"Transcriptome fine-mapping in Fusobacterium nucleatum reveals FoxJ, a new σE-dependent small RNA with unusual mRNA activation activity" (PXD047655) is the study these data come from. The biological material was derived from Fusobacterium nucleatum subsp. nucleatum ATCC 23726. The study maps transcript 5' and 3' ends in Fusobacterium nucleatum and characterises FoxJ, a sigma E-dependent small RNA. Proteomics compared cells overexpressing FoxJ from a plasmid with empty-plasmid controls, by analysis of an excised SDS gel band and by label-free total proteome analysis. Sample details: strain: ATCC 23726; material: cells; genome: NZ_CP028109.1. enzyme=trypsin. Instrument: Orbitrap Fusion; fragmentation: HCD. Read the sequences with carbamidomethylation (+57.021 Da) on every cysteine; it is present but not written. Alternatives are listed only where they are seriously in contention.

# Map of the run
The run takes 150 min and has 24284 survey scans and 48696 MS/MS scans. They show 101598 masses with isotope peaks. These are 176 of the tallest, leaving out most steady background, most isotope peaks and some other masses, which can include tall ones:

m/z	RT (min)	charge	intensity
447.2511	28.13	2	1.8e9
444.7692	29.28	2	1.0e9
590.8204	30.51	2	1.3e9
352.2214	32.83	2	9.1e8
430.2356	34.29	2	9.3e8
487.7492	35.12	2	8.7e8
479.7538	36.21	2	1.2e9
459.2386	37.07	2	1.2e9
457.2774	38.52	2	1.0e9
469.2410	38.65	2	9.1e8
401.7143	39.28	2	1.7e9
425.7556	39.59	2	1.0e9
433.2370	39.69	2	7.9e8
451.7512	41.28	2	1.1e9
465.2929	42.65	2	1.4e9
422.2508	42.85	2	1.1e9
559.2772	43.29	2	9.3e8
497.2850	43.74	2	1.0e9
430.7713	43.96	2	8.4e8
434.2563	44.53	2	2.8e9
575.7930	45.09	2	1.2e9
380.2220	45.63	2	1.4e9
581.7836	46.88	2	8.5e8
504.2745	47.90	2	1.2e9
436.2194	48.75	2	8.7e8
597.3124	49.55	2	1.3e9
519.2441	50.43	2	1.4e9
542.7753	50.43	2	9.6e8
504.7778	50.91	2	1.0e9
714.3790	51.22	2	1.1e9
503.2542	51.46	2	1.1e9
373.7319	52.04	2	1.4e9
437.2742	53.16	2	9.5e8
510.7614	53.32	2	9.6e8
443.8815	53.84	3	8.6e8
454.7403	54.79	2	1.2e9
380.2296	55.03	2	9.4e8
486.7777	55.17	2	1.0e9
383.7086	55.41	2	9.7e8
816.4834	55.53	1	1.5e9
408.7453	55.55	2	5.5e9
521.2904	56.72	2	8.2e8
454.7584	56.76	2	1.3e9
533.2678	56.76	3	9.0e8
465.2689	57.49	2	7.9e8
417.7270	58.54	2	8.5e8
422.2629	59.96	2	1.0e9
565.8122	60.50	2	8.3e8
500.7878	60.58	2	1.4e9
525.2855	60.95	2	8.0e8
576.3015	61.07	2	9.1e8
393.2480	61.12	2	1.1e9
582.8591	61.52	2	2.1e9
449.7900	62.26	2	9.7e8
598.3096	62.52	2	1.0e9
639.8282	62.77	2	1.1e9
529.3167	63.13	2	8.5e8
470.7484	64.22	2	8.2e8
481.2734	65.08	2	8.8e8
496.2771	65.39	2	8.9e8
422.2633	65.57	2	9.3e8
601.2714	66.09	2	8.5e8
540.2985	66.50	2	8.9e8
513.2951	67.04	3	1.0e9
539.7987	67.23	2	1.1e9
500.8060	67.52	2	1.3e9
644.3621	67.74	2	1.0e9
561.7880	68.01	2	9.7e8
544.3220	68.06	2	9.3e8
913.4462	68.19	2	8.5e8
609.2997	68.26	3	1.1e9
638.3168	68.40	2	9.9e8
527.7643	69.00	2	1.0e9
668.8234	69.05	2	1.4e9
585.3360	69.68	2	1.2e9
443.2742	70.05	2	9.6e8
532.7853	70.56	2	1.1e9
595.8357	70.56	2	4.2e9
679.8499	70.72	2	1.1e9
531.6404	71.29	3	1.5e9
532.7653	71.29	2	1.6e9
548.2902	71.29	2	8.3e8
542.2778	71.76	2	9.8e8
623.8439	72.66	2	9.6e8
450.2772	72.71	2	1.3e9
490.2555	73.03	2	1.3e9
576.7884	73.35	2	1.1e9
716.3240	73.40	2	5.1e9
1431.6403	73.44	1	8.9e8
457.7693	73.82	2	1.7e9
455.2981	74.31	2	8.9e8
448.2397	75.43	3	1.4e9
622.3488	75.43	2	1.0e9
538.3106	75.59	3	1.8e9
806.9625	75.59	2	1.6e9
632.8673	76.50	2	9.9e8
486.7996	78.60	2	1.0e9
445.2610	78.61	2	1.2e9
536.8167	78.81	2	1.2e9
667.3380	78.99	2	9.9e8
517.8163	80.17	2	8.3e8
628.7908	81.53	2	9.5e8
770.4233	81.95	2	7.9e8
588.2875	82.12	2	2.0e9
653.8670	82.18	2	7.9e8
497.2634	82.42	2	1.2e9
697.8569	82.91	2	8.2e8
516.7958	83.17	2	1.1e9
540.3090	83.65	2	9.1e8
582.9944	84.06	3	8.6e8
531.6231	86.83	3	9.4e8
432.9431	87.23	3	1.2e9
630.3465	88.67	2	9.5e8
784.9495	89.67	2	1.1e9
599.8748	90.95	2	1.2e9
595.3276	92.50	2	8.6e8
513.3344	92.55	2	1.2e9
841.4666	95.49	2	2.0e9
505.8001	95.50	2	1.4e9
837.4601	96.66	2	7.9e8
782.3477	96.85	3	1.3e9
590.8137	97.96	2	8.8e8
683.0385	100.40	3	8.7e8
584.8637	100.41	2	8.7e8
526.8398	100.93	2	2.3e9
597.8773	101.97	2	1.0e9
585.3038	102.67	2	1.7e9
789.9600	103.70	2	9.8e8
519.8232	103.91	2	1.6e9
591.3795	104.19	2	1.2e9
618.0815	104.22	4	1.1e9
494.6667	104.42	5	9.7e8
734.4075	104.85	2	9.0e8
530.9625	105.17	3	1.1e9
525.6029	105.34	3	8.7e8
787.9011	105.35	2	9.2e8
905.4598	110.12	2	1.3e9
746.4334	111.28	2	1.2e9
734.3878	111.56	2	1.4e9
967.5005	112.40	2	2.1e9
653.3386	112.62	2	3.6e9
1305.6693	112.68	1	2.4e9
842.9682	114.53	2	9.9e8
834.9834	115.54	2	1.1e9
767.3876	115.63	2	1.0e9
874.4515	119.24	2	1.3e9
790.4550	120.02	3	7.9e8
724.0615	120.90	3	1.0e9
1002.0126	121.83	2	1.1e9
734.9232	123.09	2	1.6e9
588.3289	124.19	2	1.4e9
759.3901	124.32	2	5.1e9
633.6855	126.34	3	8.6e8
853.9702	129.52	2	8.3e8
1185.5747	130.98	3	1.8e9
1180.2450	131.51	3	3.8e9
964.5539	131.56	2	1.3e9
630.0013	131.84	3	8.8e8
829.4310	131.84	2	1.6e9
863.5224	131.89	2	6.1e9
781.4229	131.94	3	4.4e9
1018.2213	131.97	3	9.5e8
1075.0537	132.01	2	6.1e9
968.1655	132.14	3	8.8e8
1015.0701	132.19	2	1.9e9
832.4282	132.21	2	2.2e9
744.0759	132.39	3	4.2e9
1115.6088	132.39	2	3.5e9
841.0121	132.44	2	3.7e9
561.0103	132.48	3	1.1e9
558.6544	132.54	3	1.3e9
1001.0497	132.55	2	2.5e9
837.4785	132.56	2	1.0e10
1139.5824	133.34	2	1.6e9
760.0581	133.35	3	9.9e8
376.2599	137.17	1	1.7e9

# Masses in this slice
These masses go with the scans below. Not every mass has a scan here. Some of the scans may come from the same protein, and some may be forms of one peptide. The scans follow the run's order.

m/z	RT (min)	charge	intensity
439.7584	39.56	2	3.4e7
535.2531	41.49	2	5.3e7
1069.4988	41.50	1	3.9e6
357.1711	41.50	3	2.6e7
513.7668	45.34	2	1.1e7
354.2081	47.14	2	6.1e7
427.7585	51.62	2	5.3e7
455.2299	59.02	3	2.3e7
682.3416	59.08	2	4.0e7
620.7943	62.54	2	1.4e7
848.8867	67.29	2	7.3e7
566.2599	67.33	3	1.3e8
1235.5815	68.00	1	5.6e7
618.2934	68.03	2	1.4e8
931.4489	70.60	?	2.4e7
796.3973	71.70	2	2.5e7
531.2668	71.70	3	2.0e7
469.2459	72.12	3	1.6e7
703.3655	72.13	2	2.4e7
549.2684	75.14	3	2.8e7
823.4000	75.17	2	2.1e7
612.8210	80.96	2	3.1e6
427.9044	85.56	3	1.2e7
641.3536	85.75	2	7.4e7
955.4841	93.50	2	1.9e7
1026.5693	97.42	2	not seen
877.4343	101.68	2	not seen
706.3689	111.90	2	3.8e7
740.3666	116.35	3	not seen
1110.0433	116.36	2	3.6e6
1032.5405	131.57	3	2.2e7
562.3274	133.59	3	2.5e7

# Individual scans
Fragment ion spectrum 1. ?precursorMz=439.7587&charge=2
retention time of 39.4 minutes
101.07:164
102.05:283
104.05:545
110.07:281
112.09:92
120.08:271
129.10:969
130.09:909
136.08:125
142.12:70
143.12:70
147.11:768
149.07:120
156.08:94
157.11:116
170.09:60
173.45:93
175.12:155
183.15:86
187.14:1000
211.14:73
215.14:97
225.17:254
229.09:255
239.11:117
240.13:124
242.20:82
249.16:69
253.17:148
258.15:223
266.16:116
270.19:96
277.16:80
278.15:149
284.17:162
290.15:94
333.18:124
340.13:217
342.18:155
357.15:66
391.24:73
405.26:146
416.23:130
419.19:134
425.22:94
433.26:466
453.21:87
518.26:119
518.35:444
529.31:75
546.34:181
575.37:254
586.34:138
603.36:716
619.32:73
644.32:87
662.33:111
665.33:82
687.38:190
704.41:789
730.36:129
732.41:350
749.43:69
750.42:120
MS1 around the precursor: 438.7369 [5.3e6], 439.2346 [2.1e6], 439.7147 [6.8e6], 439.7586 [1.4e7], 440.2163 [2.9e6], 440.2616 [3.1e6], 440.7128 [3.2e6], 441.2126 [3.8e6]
Identified fragments:
y1 147.11
y3 333.18
b2 270.19
b3 433.26
b4 546.34
b5 603.36
b6 732.41
y1-H2O 129.10
y1-NH3 130.09
y2-H2O 258.15
b2-NH3 253.17
b3-NH3 416.23
b4-NH3 529.31
b5-NH3 586.34
a2 242.20
a3 405.26
a4 518.35
a5 575.37
a6 704.41
immonium E 102.05
immonium R-NH3 112.09
immonium Y 136.08
Top candidate: RIYLGEK (prob. 0.99)
Source protein: ABC transporter, ATP-binding protein (HMPREF0397_0631, D5RBP6)

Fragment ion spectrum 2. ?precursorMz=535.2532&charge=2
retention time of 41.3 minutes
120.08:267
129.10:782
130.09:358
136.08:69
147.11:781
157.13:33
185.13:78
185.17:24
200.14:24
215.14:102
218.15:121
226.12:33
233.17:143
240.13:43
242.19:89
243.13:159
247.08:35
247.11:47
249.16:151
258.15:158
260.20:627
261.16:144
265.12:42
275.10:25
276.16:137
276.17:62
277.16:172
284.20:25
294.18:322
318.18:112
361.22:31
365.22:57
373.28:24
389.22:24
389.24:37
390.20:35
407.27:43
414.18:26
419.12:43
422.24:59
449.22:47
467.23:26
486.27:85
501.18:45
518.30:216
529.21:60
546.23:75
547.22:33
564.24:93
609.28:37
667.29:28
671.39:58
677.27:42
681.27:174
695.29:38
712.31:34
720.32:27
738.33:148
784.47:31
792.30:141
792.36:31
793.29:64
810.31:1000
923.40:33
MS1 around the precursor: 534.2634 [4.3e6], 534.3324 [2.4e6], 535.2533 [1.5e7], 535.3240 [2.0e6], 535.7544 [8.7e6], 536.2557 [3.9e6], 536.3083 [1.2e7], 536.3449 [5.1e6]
Identified fragments:
y1 147.11
y2 260.20
b3 449.22
b4 564.24
b5 695.29
b6 810.31
b7 923.40
y1-H2O 129.10
y1-NH3 130.09
y2-H2O 242.19
b2-H2O 275.10
b4-H2O 546.23
b4-NH3 547.22
b5-H2O 677.27
b6-H2O 792.30
a2 265.12
a5 667.29
DM internal 247.08
immonium Y 136.08
Top candidate: EYRDMDIK (prob. 0.99)
Source protein: Nucleotide sugar dehydrogenase (wbtE, D5RFH2)

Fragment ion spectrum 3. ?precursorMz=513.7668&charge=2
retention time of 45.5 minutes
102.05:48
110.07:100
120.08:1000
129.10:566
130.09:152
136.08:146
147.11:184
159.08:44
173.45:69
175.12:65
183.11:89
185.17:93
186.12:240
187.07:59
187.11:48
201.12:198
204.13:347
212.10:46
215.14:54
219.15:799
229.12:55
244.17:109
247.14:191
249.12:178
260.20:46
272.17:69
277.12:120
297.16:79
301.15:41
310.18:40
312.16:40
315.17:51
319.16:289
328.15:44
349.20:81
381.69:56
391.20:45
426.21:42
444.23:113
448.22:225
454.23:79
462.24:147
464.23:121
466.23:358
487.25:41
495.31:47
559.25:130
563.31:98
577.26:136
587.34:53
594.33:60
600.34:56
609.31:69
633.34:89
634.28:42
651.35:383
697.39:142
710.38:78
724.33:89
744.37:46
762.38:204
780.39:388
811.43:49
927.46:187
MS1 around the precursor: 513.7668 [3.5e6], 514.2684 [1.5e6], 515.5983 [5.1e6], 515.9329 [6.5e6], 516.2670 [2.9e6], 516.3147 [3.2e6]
Identified fragments:
y1 147.11
y2 204.13
y3 319.16
y4 466.23
y5 594.33
y6 651.35
y7 780.39
y8 927.46
y8++ 464.23
b2 247.14
y1-H2O 129.10
y1-NH3 130.09
y2-H2O 186.12
y2-NH3 187.11
y3-H2O 301.15
y4-H2O 448.22
y7-H2O 762.38
y7-H2O++ 381.69
a2 219.15
EG-CO internal 159.08
EG internal 187.07
FE-CO internal 249.12
FE internal 277.12
EGK-H2O internal 297.16
EGK internal 315.17
KFN(+0.98) internal 391.20
FEGK internal 462.24
immonium E 102.05
immonium F 120.08
Top candidate: VFEGKFN(+0.98)GK (prob. 0.99)
Source protein: 6,7-dimethyl-8-ribityllumazine synthase (ribH, Q8RIR4)

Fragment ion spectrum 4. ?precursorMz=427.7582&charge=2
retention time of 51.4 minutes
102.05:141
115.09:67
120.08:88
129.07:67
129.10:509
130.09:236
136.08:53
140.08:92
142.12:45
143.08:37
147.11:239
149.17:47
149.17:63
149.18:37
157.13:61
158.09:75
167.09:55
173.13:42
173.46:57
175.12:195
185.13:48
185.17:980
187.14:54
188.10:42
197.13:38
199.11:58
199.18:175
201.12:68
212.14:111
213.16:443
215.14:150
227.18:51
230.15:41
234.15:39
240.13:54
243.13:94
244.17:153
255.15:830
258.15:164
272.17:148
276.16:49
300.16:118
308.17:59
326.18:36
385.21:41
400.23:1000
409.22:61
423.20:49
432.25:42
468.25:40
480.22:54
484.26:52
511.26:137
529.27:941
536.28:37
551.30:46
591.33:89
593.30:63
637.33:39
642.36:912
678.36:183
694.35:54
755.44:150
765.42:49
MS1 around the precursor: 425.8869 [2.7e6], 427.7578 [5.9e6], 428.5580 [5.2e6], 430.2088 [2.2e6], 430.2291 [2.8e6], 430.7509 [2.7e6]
Identified fragments:
y1 175.12
y2 272.17
y4 400.23
y5 529.27
y6 642.36
y7 755.44
b2 213.16
y1-NH3 158.09
y2-NH3 255.15
y3-NH3 326.18
y5-H2O 511.26
a2 185.17
GA internal 129.07
LI-CO internal 199.18
IE-CO internal 215.14
LI internal 227.18
IE internal 243.13
IEG internal 300.16
immonium E 102.05
Top candidate: VLIEGAPR (prob. 0.99)
Source protein: ABC transporter, ATP-binding protein (HMPREF0397_0631, D5RBP6)

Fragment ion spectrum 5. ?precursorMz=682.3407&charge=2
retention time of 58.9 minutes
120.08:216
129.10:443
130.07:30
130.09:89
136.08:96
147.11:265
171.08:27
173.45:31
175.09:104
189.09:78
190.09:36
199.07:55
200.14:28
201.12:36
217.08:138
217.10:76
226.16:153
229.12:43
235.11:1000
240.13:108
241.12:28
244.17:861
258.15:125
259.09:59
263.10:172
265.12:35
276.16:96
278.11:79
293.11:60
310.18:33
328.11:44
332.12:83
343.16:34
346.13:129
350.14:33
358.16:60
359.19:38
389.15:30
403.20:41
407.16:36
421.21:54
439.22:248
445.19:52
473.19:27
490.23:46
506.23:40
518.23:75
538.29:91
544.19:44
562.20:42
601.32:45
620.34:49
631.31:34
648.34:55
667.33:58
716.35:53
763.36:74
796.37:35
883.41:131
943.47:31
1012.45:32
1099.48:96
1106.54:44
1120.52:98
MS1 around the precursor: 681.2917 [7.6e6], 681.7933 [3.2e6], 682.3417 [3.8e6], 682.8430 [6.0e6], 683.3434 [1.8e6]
Identified fragments:
y1 147.11
y2 244.17
y3 359.19
y5 601.32
y6 716.35
y8 943.47
y9 1106.54
b2 258.15
b3 421.21
b5 648.34
b6 763.36
b9 1120.52
y1-H2O 129.10
y1-NH3 130.09
y2-H2O 226.16
b2-H2O 240.13
b2-NH3 241.12
b3-H2O 403.20
b4-NH3 518.23
b5-NH3 631.31
a5 620.34
NID internal 343.16
DLE internal 358.16
EYN-H2O internal 389.15
EYN internal 407.16
DLED internal 473.19
YNID internal 506.23
immonium Y 136.08
Top candidate: KEYNIDLEDPK (prob. 0.99)
Source protein: Nucleotide sugar dehydrogenase (wbtE, D5RFH2)
Likely also present: DFSESEEVYEK, 2+, precursor 681.29. Ions: b2 263.10, y2 276.16, b3 350.14, y3 439.22, y4 538.29, y5 667.33, y6 796.37, y7 883.41, y8 1012.45, y9 1099.48

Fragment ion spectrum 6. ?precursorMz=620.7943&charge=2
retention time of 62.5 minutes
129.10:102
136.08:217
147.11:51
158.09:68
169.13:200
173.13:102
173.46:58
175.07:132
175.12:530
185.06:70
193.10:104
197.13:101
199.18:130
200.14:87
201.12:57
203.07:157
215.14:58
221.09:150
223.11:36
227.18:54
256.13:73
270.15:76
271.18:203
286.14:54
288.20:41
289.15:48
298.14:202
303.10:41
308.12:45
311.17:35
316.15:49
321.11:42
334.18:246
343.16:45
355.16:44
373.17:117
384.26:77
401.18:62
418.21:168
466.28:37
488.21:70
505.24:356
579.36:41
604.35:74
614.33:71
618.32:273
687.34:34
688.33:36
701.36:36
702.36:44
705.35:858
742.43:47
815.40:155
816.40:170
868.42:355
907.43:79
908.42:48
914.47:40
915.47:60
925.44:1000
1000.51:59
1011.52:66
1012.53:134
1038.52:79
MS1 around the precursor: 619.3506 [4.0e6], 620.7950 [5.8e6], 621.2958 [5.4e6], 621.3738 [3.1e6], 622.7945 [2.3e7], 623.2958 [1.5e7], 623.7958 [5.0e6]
Identified fragments:
y1 175.12
y4 418.21
y5 505.24
y6 618.32
y7 705.35
y8 868.42
y9 925.44
y10 1038.52
b2 203.07
b3 316.15
b4 373.17
y1-NH3 158.09
y4-NH3 401.18
y5-NH3 488.21
y7-H2O 687.34
y7-NH3 688.33
y9-H2O 907.43
y9-NH3 908.42
b2-H2O 185.06
b3-H2O 298.14
b4-H2O 355.16
a2 175.07
SL-CO internal 173.13
GY-CO internal 193.10
SL internal 201.12
GY internal 221.09
GYS internal 308.12
LGY internal 334.18
immonium Y 136.08
Top candidate: DSLGYSLSGGER (prob. 0.99)
Source protein: ABC transporter, ATP-binding protein (HMPREF0397_0631, D5RBP6)

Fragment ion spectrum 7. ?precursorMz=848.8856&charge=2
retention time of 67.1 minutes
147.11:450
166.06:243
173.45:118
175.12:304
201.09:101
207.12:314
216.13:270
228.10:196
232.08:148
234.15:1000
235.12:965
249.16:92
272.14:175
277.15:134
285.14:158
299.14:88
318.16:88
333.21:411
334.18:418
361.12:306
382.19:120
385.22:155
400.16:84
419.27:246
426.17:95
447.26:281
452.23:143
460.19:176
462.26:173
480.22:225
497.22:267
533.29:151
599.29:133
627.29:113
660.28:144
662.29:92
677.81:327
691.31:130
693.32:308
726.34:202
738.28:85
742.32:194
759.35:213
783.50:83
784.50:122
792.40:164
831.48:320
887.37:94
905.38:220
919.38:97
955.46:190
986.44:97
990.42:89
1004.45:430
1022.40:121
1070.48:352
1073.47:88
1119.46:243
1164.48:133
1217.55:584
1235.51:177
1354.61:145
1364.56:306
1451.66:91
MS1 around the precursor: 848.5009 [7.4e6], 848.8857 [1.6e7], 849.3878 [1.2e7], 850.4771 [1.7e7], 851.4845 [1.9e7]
Identified fragments:
y1 147.11
y2 234.15
y3 333.21
y4 462.26
y5 533.29
y6 693.32
y7 792.40
y8 955.46
y9 1070.48
y10 1217.55
y11 1354.61
y11++ 677.81
y12 1451.66
y12++ 726.34
b5 480.22
b6 627.29
b7 742.32
b8 905.38
b9 1004.45
b10 1164.48
b11 1235.51
b12 1364.56
y2-H2O 216.13
b3-H2O 228.10
b8-H2O 887.37
b9-H2O 986.44
a5 452.23
a6 599.29
AE internal 201.09
PH-CO internal 207.12
CA internal 232.08
PH internal 235.12
HF internal 285.14
CAE internal 361.12
PHF internal 382.19
HFD internal 400.16
FDY internal 426.17
VCAE internal 460.19
PHFD internal 497.22
PHFDY internal 660.28
PHFDYV internal 759.35
Top candidate: GSTPHFDYVCAEVSK (prob. 0.99)
Source protein: 6,7-dimethyl-8-ribityllumazine synthase (ribH, Q8RIR4)

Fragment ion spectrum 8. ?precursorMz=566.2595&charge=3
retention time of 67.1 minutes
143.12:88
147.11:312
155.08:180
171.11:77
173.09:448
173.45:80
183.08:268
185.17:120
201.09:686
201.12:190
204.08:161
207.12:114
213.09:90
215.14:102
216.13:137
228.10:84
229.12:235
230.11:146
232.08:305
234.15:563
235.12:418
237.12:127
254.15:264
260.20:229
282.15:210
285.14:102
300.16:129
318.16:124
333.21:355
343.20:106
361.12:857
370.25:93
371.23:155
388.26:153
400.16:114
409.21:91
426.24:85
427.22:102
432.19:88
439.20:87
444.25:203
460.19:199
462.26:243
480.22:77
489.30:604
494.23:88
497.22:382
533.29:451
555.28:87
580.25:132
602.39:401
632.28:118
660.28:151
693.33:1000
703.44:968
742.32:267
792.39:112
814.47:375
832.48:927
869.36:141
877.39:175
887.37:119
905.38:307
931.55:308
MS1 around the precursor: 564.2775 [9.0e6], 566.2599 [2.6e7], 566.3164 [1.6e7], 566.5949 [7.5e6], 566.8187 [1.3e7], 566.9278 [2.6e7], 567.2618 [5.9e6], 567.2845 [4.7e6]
Same neutral mass as scan 7, in a different charge state and at about the same time. Shared peaks include that scan's b8, y1, y2, y3, y4, y5, y6 and y7.
Identified fragments:
y1 147.11
y2 234.15
y3 333.21
y4 462.26
y5 533.29
y6 693.33
y7 792.39
b5 480.22
b7 742.32
b8 905.38
y2-H2O 216.13
y4-H2O 444.25
b3-H2O 228.10
b8-H2O 887.37
a8 877.39
AEV-H2O internal 282.15
AEV internal 300.16
CAE internal 361.12
HFD internal 400.16
VCAE internal 460.19
PHFD internal 497.22
PHFDY internal 660.28
Top candidate: GSTPHFDYVCAEVSK (prob. 0.99)
Source protein: 6,7-dimethyl-8-ribityllumazine synthase (ribH, Q8RIR4)

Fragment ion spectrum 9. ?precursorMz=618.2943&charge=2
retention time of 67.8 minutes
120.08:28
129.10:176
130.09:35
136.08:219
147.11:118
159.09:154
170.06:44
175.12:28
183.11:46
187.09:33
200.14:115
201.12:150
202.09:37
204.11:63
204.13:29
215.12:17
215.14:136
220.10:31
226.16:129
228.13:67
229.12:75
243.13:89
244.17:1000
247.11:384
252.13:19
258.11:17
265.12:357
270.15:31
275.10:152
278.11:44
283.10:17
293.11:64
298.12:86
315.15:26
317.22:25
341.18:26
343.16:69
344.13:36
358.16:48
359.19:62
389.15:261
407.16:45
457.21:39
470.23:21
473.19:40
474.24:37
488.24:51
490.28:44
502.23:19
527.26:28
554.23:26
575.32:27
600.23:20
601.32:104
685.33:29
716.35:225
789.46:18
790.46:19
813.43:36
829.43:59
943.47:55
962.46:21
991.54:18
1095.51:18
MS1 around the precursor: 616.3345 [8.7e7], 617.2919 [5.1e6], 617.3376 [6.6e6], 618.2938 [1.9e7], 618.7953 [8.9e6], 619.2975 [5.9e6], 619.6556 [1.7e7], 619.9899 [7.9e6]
Against scan 5, this peptide measures about 128.09 Da lighter. Shared peaks include scan 5's y1, y2, y3, y5, y6 and y8. Shifted by that mass: that scan's b3 to 293.11 (b2 here).
Identified fragments:
y1 147.11
y2 244.17
y3 359.19
y4 488.24
y5 601.32
y6 716.35
y7 829.43
y8 943.47
b2 293.11
b3 407.16
y1-H2O 129.10
y1-NH3 130.09
y2-H2O 226.16
y3-H2O 341.18
y4-H2O 470.23
b2-H2O 275.10
b3-H2O 389.15
b4-H2O 502.23
a2 265.12
NI-CO internal 200.14
ID-CO internal 201.12
LE-CO internal 215.14
NI internal 228.13
ID internal 229.12
LE internal 243.13
YN internal 278.11
NID internal 343.16
DLE internal 358.16
DLED internal 473.19
immonium Y 136.08
Top candidate: EYNIDLEDPK (prob. 0.99)
Source protein: Nucleotide sugar dehydrogenase (wbtE, D5RFH2)

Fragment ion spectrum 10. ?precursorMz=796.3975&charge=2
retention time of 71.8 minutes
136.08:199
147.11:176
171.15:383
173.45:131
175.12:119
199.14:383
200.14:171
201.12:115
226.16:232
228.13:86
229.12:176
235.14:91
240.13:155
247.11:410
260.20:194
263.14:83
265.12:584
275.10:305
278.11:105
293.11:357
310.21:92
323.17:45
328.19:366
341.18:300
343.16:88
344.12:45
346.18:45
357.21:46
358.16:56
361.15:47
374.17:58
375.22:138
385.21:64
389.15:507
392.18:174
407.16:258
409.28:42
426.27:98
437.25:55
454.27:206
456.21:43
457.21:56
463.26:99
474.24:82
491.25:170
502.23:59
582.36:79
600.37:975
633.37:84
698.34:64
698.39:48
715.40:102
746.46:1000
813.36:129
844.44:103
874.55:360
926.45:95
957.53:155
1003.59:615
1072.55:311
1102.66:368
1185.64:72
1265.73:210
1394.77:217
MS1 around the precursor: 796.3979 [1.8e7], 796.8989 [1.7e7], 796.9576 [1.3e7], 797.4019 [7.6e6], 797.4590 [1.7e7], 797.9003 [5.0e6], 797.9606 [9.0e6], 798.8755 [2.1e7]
Compared with scan 9, the neutral mass is about 356.21 Da heavier. Shared peaks include scan 9's b2, b3 and y1. Shifted by that mass: that scan's y2 to 600.37 (y5 here), y3 to 715.40 (y6 here), y4 to 844.44 (y7 here), y5 to 957.53 (y8 here), y6 to 1072.55 (y9 here).
Identified fragments:
y1 147.11
y2 260.20
y3 375.22
y5 600.37
y6 715.40
y7 844.44
y8 957.53
y9 1072.55
y10 1185.64
b2 293.11
b3 407.16
y3-H2O 357.21
y5-H2O 582.36
b2-H2O 275.10
b3-H2O 389.15
b4-H2O 502.23
a2 265.12
DPK internal 341.18
NID internal 343.16
DLE internal 358.16
PKDI internal 454.27
DPKD internal 456.21
immonium Y 136.08
Top candidate: EYNIDLEDPKDIK (prob. 0.99)
Source protein: Nucleotide sugar dehydrogenase (wbtE, D5RFH2)

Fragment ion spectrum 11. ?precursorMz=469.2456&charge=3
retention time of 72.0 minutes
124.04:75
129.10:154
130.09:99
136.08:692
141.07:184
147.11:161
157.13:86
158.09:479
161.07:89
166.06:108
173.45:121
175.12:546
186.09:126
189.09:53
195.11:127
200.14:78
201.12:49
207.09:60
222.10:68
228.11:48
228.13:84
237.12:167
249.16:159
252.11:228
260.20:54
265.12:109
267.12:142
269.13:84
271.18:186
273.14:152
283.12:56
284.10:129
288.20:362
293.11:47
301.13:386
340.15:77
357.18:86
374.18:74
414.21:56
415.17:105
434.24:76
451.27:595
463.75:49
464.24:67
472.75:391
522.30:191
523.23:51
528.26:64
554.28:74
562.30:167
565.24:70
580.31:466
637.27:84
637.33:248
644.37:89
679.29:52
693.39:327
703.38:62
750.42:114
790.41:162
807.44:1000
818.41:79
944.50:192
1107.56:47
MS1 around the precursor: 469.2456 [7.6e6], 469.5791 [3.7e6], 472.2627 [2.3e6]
Identified fragments:
y1 175.12
y2 288.20
y3 451.27
y4 580.31
y5 693.39
y6 807.44
y7 944.50
y7++ 472.75
y8 1107.56
y8++ 554.28
b2 186.09
y3-NH3 434.24
y4-H2O 562.30
y6-NH3 790.41
y7-H2O++ 463.75
y7-NH3++ 464.24
a2 158.09
a3 271.18
NI-CO internal 200.14
NI internal 228.13
HN internal 252.11
EY-CO internal 265.12
YH-CO internal 273.14
EY internal 293.11
YH internal 301.13
NIE internal 357.18
LYH internal 414.21
YHN internal 415.17
LYHN internal 528.26
immonium Y 136.08
Top candidate: NALYHNIEYLR (prob. 0.99)
Source protein: Putative alanine racemase (HMPREF0397_1525, D5RE90)

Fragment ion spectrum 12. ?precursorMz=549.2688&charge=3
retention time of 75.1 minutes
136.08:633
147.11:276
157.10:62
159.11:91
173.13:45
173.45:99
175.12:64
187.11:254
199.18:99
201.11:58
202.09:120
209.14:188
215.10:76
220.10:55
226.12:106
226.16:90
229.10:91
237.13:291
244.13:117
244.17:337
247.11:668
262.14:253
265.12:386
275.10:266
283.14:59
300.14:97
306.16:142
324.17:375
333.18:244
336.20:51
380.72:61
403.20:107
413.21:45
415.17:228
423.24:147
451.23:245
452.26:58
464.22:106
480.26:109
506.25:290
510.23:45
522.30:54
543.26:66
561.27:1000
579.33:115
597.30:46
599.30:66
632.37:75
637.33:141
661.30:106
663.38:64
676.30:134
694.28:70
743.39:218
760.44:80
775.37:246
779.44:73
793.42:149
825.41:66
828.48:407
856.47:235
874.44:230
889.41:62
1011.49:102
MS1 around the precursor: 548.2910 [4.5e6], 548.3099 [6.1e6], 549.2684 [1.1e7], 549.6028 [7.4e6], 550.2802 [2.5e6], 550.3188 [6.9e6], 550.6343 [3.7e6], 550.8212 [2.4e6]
Identified fragments:
y1 147.11
y2 262.14
y3 333.18
y4 464.22
y5 561.27
y6 676.30
y7 775.37
y8 874.44
y9 1011.49
y9++ 506.25
y11++ 599.30
y2-H2O 244.13
b2-H2O 275.10
a2 265.12
GV internal 157.10
VS-CO internal 159.11
VS internal 187.11
PM-CO internal 201.11
VH-CO internal 209.14
VD internal 215.10
PM internal 229.10
VH internal 237.13
PMA internal 300.14
SVH-H2O internal 306.16
SVH internal 324.17
VHV internal 336.20
DPMA internal 415.17
VSVH internal 423.24
HVVD internal 451.23
immonium Y 136.08
Top candidate: EYGVSVHVVDPMADK (prob. 0.99)
Source protein: Nucleotide sugar dehydrogenase (wbtE, D5RFH2)

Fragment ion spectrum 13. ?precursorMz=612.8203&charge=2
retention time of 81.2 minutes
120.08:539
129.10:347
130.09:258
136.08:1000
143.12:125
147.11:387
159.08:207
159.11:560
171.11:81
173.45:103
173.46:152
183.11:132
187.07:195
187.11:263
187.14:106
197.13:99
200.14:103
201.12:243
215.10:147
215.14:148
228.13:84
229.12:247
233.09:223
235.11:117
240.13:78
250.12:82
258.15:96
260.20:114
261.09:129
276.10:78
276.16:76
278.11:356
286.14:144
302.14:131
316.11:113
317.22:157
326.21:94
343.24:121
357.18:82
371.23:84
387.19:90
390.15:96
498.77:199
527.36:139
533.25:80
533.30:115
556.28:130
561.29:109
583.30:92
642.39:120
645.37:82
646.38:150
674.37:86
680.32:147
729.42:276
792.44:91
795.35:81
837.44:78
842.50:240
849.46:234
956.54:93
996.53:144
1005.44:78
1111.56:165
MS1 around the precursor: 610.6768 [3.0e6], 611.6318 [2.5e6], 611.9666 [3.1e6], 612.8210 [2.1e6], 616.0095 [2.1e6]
Identified fragments:
y1 147.11
y2 260.20
y3 317.22
y6 645.37
y7 792.44
y8 849.46
y9 996.53
y9++ 498.77
y10 1111.56
y10++ 556.28
b2 229.12
y1-H2O 129.10
y1-NH3 130.09
a2 201.12
N(+0.98)GI internal 286.14
immonium F 120.08
Top candidate: IDFGFGRN(+0.98)GIK (prob. 0.98)
Source protein: Putative alanine racemase (HMPREF0397_1525, D5RE90)

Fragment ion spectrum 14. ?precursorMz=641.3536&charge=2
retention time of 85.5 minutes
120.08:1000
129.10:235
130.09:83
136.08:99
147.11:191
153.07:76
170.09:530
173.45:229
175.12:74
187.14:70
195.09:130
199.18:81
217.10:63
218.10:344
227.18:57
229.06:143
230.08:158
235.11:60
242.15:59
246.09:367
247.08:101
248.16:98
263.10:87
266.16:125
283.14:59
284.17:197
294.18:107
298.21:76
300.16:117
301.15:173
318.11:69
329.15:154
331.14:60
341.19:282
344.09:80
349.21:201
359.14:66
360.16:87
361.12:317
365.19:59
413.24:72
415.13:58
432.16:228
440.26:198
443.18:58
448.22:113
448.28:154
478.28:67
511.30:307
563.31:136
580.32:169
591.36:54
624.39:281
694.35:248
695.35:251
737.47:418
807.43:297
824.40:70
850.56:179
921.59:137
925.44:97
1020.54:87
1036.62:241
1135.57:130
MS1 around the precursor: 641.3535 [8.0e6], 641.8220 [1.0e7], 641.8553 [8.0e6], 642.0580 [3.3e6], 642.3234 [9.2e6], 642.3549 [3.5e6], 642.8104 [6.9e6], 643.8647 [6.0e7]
Identified fragments:
y1 147.11
y2 284.17
y3 341.19
y4 440.26
y5 511.30
y6 624.39
y7 737.47
y8 850.56
y9 921.59
y10 1036.62
b2 246.09
b3 361.12
b4 432.16
y1-H2O 129.10
y1-NH3 130.09
y2-H2O 266.16
b2-NH3 229.06
b3-NH3 344.09
b4-NH3 415.13
a2 218.10
AII internal 298.21
DAI internal 300.16
MDA internal 318.11
AVGH internal 365.19
DAII internal 413.24
Top candidate: NMDAIIIAVGHK (prob. 0.99)
Source protein: Nucleotide sugar dehydrogenase (wbtE, D5RFH2)

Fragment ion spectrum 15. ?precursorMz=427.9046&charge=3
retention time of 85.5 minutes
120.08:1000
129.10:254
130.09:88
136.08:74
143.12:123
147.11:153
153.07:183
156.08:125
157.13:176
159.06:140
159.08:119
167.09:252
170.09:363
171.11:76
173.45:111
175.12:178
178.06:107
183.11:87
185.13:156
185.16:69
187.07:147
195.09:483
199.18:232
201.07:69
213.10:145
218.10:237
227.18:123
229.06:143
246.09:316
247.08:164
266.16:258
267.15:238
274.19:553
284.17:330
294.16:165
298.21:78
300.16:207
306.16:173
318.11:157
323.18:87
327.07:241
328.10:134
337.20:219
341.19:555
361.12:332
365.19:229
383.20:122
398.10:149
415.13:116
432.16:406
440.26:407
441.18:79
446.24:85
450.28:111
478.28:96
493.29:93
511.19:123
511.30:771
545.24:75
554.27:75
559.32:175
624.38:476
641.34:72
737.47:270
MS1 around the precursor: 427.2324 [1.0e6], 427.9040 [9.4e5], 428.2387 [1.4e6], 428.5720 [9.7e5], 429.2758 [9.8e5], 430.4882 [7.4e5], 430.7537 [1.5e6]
Same neutral mass as scan 14, at another charge and at about the same time. Recurring here: that scan's b4, y1, y2, y3, y4, y5, y6 and y7.
Identified fragments:
y1 147.11
y2 284.17
y3 341.19
y4 440.26
y5 511.30
y6 624.38
y7 737.47
b2 246.09
b3 361.12
b4 432.16
b5 545.24
y1-H2O 129.10
y1-NH3 130.09
y2-H2O 266.16
y3-H2O 323.18
b2-NH3 229.06
b4-NH3 415.13
a2 218.10
VGH internal 294.16
AII internal 298.21
DAI internal 300.16
MDA internal 318.11
AVGH internal 365.19
Top candidate: NMDAIIIAVGHK (prob. 0.99)
Source protein: Nucleotide sugar dehydrogenase (wbtE, D5RFH2)

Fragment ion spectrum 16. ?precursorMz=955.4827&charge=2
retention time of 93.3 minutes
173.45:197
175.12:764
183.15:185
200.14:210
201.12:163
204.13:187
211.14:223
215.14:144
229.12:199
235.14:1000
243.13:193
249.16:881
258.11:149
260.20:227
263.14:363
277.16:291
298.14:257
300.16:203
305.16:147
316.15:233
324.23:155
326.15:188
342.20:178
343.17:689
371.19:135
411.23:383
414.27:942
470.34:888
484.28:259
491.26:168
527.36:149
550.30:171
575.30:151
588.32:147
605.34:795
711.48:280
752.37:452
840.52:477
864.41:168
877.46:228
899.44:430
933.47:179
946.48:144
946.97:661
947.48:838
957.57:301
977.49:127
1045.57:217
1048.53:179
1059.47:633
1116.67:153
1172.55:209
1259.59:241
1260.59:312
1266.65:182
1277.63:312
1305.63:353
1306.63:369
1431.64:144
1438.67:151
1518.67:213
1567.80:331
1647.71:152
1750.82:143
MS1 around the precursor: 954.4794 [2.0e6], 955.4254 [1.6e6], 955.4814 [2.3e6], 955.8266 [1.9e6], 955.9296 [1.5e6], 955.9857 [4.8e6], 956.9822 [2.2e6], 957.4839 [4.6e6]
Identified fragments:
y1 175.12
y5 605.34
y11 1266.65
y14 1567.80
b3 343.17
b8 864.41
b9 977.49
b10 1048.53
b12 1305.63
y2-NH3 305.16
y4-NH3 491.26
y5-NH3 588.32
b3-NH3 326.15
a12 1277.63
p-H2O++ 946.48
p-NH3++ 946.97
p-NH3++ iso1 947.48
b12 iso1 1306.63
Top candidate: RADMGIGYLAQEPSVFR (prob. 0.90)
Source protein: ABC transporter, ATP-binding protein (HMPREF0397_0631, D5RBP6)

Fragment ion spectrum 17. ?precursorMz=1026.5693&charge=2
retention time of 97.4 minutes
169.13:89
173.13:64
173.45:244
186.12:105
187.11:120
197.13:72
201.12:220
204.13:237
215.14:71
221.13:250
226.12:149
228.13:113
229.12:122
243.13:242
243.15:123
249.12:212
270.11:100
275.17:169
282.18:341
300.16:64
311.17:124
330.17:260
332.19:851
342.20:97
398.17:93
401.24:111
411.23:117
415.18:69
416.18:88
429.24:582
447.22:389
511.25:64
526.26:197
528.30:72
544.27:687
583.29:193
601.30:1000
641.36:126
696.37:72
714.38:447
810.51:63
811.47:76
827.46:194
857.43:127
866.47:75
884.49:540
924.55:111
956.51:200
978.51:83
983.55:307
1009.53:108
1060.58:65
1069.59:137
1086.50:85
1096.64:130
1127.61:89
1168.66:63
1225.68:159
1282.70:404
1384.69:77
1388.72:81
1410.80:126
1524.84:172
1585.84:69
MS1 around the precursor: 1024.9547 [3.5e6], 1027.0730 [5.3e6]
Identified fragments:
y2 204.13
y3 275.17
y4 332.19
y5 447.22
y6 544.27
y7 601.30
y8 714.38
y10 884.49
y11 983.55
y12 1096.64
y14 1282.70
y15 1410.80
y16 1524.84
b2 187.11
b4 429.24
b5 528.30
b8 827.46
b9 956.51
b10 1069.59
b11 1168.66
b12 1225.68
y2-H2O 186.12
b3-H2O 282.18
b4-H2O 411.23
a4 401.24
SL-CO internal 173.13
SL internal 201.12
LE-CO internal 215.14
EV internal 229.12
LE internal 243.13
NK internal 243.15
GPN(+0.98) internal 270.11
GEI internal 300.16
SLE internal 330.17
LEV internal 342.20
PN(+0.98)GAG internal 398.17
Top candidate: VSLEVNKGEIVGLLGPN(+0.98)GAGK (prob. 0.99)
Source protein: ABC transporter, ATP-binding protein (HMPREF0397_0631, D5RBP6)

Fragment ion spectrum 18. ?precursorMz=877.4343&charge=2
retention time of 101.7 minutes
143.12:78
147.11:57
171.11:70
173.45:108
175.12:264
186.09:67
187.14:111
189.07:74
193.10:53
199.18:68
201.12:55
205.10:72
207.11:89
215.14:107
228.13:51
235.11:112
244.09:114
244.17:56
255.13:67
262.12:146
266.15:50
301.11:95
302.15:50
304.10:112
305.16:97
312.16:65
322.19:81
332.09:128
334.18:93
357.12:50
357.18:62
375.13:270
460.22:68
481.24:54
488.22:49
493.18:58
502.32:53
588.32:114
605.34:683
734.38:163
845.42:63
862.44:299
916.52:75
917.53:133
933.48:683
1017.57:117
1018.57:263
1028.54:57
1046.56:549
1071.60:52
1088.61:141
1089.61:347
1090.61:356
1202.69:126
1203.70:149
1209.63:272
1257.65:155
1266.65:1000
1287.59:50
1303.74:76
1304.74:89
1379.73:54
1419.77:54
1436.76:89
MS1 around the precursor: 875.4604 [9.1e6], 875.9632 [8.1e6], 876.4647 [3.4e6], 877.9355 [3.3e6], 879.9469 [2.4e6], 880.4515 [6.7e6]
Relative to scan 16, this peptide measures about 156.10 Da lighter. Recurring here: that scan's y1, y5 and y11.
Identified fragments:
y1 175.12
y2 322.19
y5 605.34
y6 734.38
y7 862.44
y8 933.48
y9 1046.56
y10 1209.63
y11 1266.65
y12 1379.73
y13 1436.76
b4 375.13
b5 488.22
y2-NH3 305.16
y5-NH3 588.32
y7-NH3 845.42
b4-H2O 357.12
a5 460.22
GI-CO internal 143.12
GI internal 171.11
MG internal 189.07
GIG internal 228.13
MGI internal 302.15
DMG internal 304.10
IGY internal 334.18
Top candidate: ADMGIGYLAQEPSVFR (prob. 0.99)
Source protein: ABC transporter, ATP-binding protein (HMPREF0397_0631, D5RBP6)

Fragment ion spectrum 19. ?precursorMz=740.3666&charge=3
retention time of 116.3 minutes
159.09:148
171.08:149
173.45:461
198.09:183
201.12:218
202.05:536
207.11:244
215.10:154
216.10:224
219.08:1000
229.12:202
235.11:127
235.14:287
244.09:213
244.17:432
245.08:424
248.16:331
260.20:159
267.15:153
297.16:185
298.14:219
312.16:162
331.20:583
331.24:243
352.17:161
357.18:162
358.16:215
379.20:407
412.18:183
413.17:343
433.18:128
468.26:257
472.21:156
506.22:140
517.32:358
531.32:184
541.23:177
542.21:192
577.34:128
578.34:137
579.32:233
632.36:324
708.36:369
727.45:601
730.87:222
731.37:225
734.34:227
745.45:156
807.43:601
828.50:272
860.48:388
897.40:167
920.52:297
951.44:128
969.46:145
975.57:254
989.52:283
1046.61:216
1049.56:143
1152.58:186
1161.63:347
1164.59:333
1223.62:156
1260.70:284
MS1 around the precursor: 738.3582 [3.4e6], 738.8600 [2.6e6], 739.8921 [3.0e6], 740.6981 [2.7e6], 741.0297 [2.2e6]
Identified fragments:
y2 244.17
y3 331.20
y5 531.32
y6 632.36
y7 745.45
y8 860.48
y9 989.52
y10 1152.58
y11 1223.62
b4 506.22
b6 734.34
b7 897.40
a2 235.14
NEL internal 357.18
ELD internal 358.16
NELD internal 472.21
Top candidate: YVNELDYVAYEDLTSISPK (prob. 0.99)
Source protein: Putative alanine racemase (HMPREF0397_1525, D5RE90)
Likely also present: QSVDEIVESIMTK, 2+, precursor 739.88. Ions: b2 216.10, y2 248.16, y3 379.20, y5 579.32, y6 708.36, y7 807.43, y8 920.52, y9 1049.56, y10 1164.59

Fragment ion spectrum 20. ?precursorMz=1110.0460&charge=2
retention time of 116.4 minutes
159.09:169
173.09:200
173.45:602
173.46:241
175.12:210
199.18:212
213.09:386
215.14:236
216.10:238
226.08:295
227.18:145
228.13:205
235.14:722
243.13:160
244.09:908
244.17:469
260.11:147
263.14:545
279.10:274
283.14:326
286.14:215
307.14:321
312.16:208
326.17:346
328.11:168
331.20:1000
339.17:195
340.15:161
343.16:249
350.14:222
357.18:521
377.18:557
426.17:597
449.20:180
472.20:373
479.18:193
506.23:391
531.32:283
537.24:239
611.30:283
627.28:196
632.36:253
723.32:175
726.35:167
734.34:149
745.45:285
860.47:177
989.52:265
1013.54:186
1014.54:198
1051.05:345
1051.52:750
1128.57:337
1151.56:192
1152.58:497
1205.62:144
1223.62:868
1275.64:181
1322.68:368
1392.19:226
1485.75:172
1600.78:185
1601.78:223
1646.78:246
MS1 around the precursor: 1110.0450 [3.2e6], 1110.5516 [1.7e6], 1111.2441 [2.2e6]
Same neutral mass as scan 19, in a different charge state and at about the same time. Recurring here: that scan's y3, y5, y6, y7, y8, y9, y10 and y11.
Identified fragments:
y2 244.17
y3 331.20
y5 531.32
y6 632.36
y7 745.45
y8 860.47
y9 989.52
y10 1152.58
y11 1223.62
y12 1322.68
y13 1485.75
y14 1600.78
b2 263.14
b3 377.18
b4 506.23
b6 734.34
y11-H2O 1205.62
a2 235.14
NEL-H2O internal 339.17
VNE internal 343.16
NEL internal 357.18
DYVA internal 449.20
NELD internal 472.20
AYED internal 479.18
y14 iso1 1601.78
Top candidate: YVNELDYVAYEDLTSISPK (prob. 0.99)
Source protein: Putative alanine racemase (HMPREF0397_1525, D5RE90)

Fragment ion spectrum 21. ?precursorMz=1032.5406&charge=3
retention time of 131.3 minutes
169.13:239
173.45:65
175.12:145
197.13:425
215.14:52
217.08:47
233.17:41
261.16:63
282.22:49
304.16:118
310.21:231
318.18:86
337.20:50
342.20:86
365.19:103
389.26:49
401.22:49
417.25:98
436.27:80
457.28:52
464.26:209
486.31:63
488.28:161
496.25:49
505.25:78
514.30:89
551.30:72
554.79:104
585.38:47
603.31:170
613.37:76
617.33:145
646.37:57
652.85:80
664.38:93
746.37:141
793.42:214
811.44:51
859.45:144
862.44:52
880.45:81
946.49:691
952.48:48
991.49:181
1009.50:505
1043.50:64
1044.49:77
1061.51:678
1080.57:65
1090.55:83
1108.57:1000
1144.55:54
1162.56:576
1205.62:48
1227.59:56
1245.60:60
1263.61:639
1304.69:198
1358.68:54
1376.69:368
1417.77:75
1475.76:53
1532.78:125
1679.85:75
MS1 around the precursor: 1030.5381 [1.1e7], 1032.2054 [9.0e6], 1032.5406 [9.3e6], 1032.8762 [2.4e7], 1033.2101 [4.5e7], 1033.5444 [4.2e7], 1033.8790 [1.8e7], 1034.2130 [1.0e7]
Identified fragments:
y1 175.12
y2 304.16
y3 417.25
y4 488.28
y5 617.33
y6 746.37
y7 859.45
y8 946.49
b4 365.19
b5 464.26
b6 551.30
b7 664.38
b8 793.42
b9 880.45
b10 1009.50
b10++ 505.25
b11 1108.57
b11++ 554.79
b12 1205.62
b12++ 603.31
b13 1304.69
b13++ 652.85
b14 1417.77
b16++ 811.44
y9-NH3 1043.50
y10-NH3 1144.55
y11-NH3 1245.60
y12-NH3 1358.68
b7-H2O 646.37
b9-H2O 862.44
b10-H2O 991.49
b10-H2O++ 496.25
b11-H2O 1090.55
a4 337.20
a5 436.27
a11 1080.57
VP-CO internal 169.13
VP internal 197.13
LT internal 215.14
ES internal 217.08
IF-CO internal 233.17
IF internal 261.16
PVI internal 310.21
IFG internal 318.18
PVIF internal 457.28
PVIFG internal 514.30
PVIFGV internal 613.37
Top candidate: GVAHVSLESEVPVIFGVLTTNSIEEAIER (prob. 0.90)
Source protein: 6,7-dimethyl-8-ribityllumazine synthase (ribH, Q8RIR4)

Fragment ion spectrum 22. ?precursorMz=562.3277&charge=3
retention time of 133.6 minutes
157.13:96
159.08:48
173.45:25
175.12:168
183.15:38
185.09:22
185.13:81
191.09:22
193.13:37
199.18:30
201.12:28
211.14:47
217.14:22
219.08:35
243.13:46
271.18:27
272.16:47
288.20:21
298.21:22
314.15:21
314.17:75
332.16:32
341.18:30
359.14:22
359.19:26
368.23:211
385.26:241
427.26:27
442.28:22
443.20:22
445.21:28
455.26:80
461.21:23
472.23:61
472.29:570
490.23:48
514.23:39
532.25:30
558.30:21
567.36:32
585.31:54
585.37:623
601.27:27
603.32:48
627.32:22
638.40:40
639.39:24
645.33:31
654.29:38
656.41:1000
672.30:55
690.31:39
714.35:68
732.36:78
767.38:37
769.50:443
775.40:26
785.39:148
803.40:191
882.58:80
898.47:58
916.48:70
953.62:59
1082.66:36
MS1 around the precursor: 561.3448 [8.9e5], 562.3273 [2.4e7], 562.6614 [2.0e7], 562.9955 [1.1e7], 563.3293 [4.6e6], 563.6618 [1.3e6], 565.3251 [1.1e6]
Identified fragments:
y1 175.12
y2 288.20
y3 385.26
y3++ 193.13
y4 472.29
y5 585.37
y6 656.41
y7 769.50
y8 882.58
y9 953.62
y10 1082.66
b2 159.08
b3 272.16
b4 359.19
b5 490.23
b6 603.32
b7 732.36
b8 803.40
b9 916.48
y2-NH3 271.18
y3-NH3 368.23
y4-NH3 455.26
y5-H2O 567.36
y6-H2O 638.40
y6-NH3 639.39
b4-H2O 341.18
b5-H2O 472.23
b6-H2O 585.31
b7-H2O 714.35
b8-H2O 785.39
b9-H2O 898.47
a8 775.40
AL-CO internal 157.13
PL-CO internal 183.15
SP internal 185.09
AL internal 185.13
SM-CO internal 191.09
LS internal 201.12
PL internal 211.14
SM internal 219.08
LE internal 243.13
ALI internal 298.21
LSM-H2O internal 314.15
LEA internal 314.17
LSM internal 332.16
LEAL internal 427.26
MLEA internal 445.21
SMLE internal 461.21
Top candidate: TGLSMLEALIALSPLR (prob. 0.70); TGLSMLEALIAISPLR (prob. 0.25)
Mass alone cannot separate the I and L versions.
Source protein: Putative alanine racemase (HMPREF0397_1525, D5RE90)

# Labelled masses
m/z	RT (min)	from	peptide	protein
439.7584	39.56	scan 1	RIYLGEK	ABC transporter, ATP-binding protein (D5RBP6)
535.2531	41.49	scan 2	EYRDMDIK	wbtE
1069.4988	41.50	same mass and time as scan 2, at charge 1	EYRDMDIK	wbtE
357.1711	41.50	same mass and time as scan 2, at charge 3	EYRDMDIK	wbtE
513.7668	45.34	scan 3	VFEGKFN(+0.98)GK	ribH
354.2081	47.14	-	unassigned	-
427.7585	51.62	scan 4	VLIEGAPR	ABC transporter, ATP-binding protein (D5RBP6)
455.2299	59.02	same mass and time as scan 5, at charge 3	KEYNIDLEDPK	wbtE
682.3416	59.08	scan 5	KEYNIDLEDPK	wbtE
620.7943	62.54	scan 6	DSLGYSLSGGER	ABC transporter, ATP-binding protein (D5RBP6)
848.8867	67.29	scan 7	GSTPHFDYVCAEVSK	ribH
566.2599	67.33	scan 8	GSTPHFDYVCAEVSK	ribH
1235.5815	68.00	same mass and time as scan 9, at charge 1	EYNIDLEDPK	wbtE
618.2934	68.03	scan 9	EYNIDLEDPK	wbtE
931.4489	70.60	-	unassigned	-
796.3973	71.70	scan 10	EYNIDLEDPKDIK	wbtE
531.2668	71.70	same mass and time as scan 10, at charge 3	EYNIDLEDPKDIK	wbtE
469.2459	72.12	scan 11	NALYHNIEYLR	Putative alanine racemase (D5RE90)
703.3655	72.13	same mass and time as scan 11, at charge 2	NALYHNIEYLR	Putative alanine racemase (D5RE90)
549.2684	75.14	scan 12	EYGVSVHVVDPMADK	wbtE
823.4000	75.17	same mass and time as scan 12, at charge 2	EYGVSVHVVDPMADK	wbtE
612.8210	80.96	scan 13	IDFGFGRN(+0.98)GIK	Putative alanine racemase (D5RE90)
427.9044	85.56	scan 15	NMDAIIIAVGHK	wbtE
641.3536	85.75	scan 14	NMDAIIIAVGHK	wbtE
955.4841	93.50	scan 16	RADMGIGYLAQEPSVFR	ABC transporter, ATP-binding protein (D5RBP6)
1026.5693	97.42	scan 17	VSLEVNKGEIVGLLGPN(+0.98)GAGK	ABC transporter, ATP-binding protein (D5RBP6)
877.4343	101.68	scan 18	ADMGIGYLAQEPSVFR	ABC transporter, ATP-binding protein (D5RBP6)
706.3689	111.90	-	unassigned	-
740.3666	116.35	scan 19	YVNELDYVAYEDLTSISPK	Putative alanine racemase (D5RE90)
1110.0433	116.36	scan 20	YVNELDYVAYEDLTSISPK	Putative alanine racemase (D5RE90)
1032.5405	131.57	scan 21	GVAHVSLESEVPVIFGVLTTNSIEEAIER	ribH
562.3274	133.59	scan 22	TGLSMLEALIALSPLR (I or L uncertain)	Putative alanine racemase (D5RE90)

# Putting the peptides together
- Scans 1, 4, 6, 16, 17 and 18: 6 peptides of ABC transporter, ATP-binding protein (HMPREF0397_0631, D5RBP6). These scans cover residues 22-42, 75-91, 131-142, 214-221 and 231-237 of its 241 residues.
- Scans 2, 5, 9, 10, 12, 14 and 15: 6 peptides of Nucleotide sugar dehydrogenase (wbtE, D5RFH2). These scans cover residues 344-358 and 363-396 of its 432 residues.
- Scans 3, 7, 8 and 21: 3 peptides of 6,7-dimethyl-8-ribityllumazine synthase (ribH, Q8RIR4). These scans cover residues 3-11 and 84-127 of its 153 residues.
- Scans 11, 13, 19, 20 and 22: 4 peptides of Putative alanine racemase (HMPREF0397_1525, D5RE90). These scans cover residues 12-22, 129-139, 248-266 and 334-349 of its 359 residues.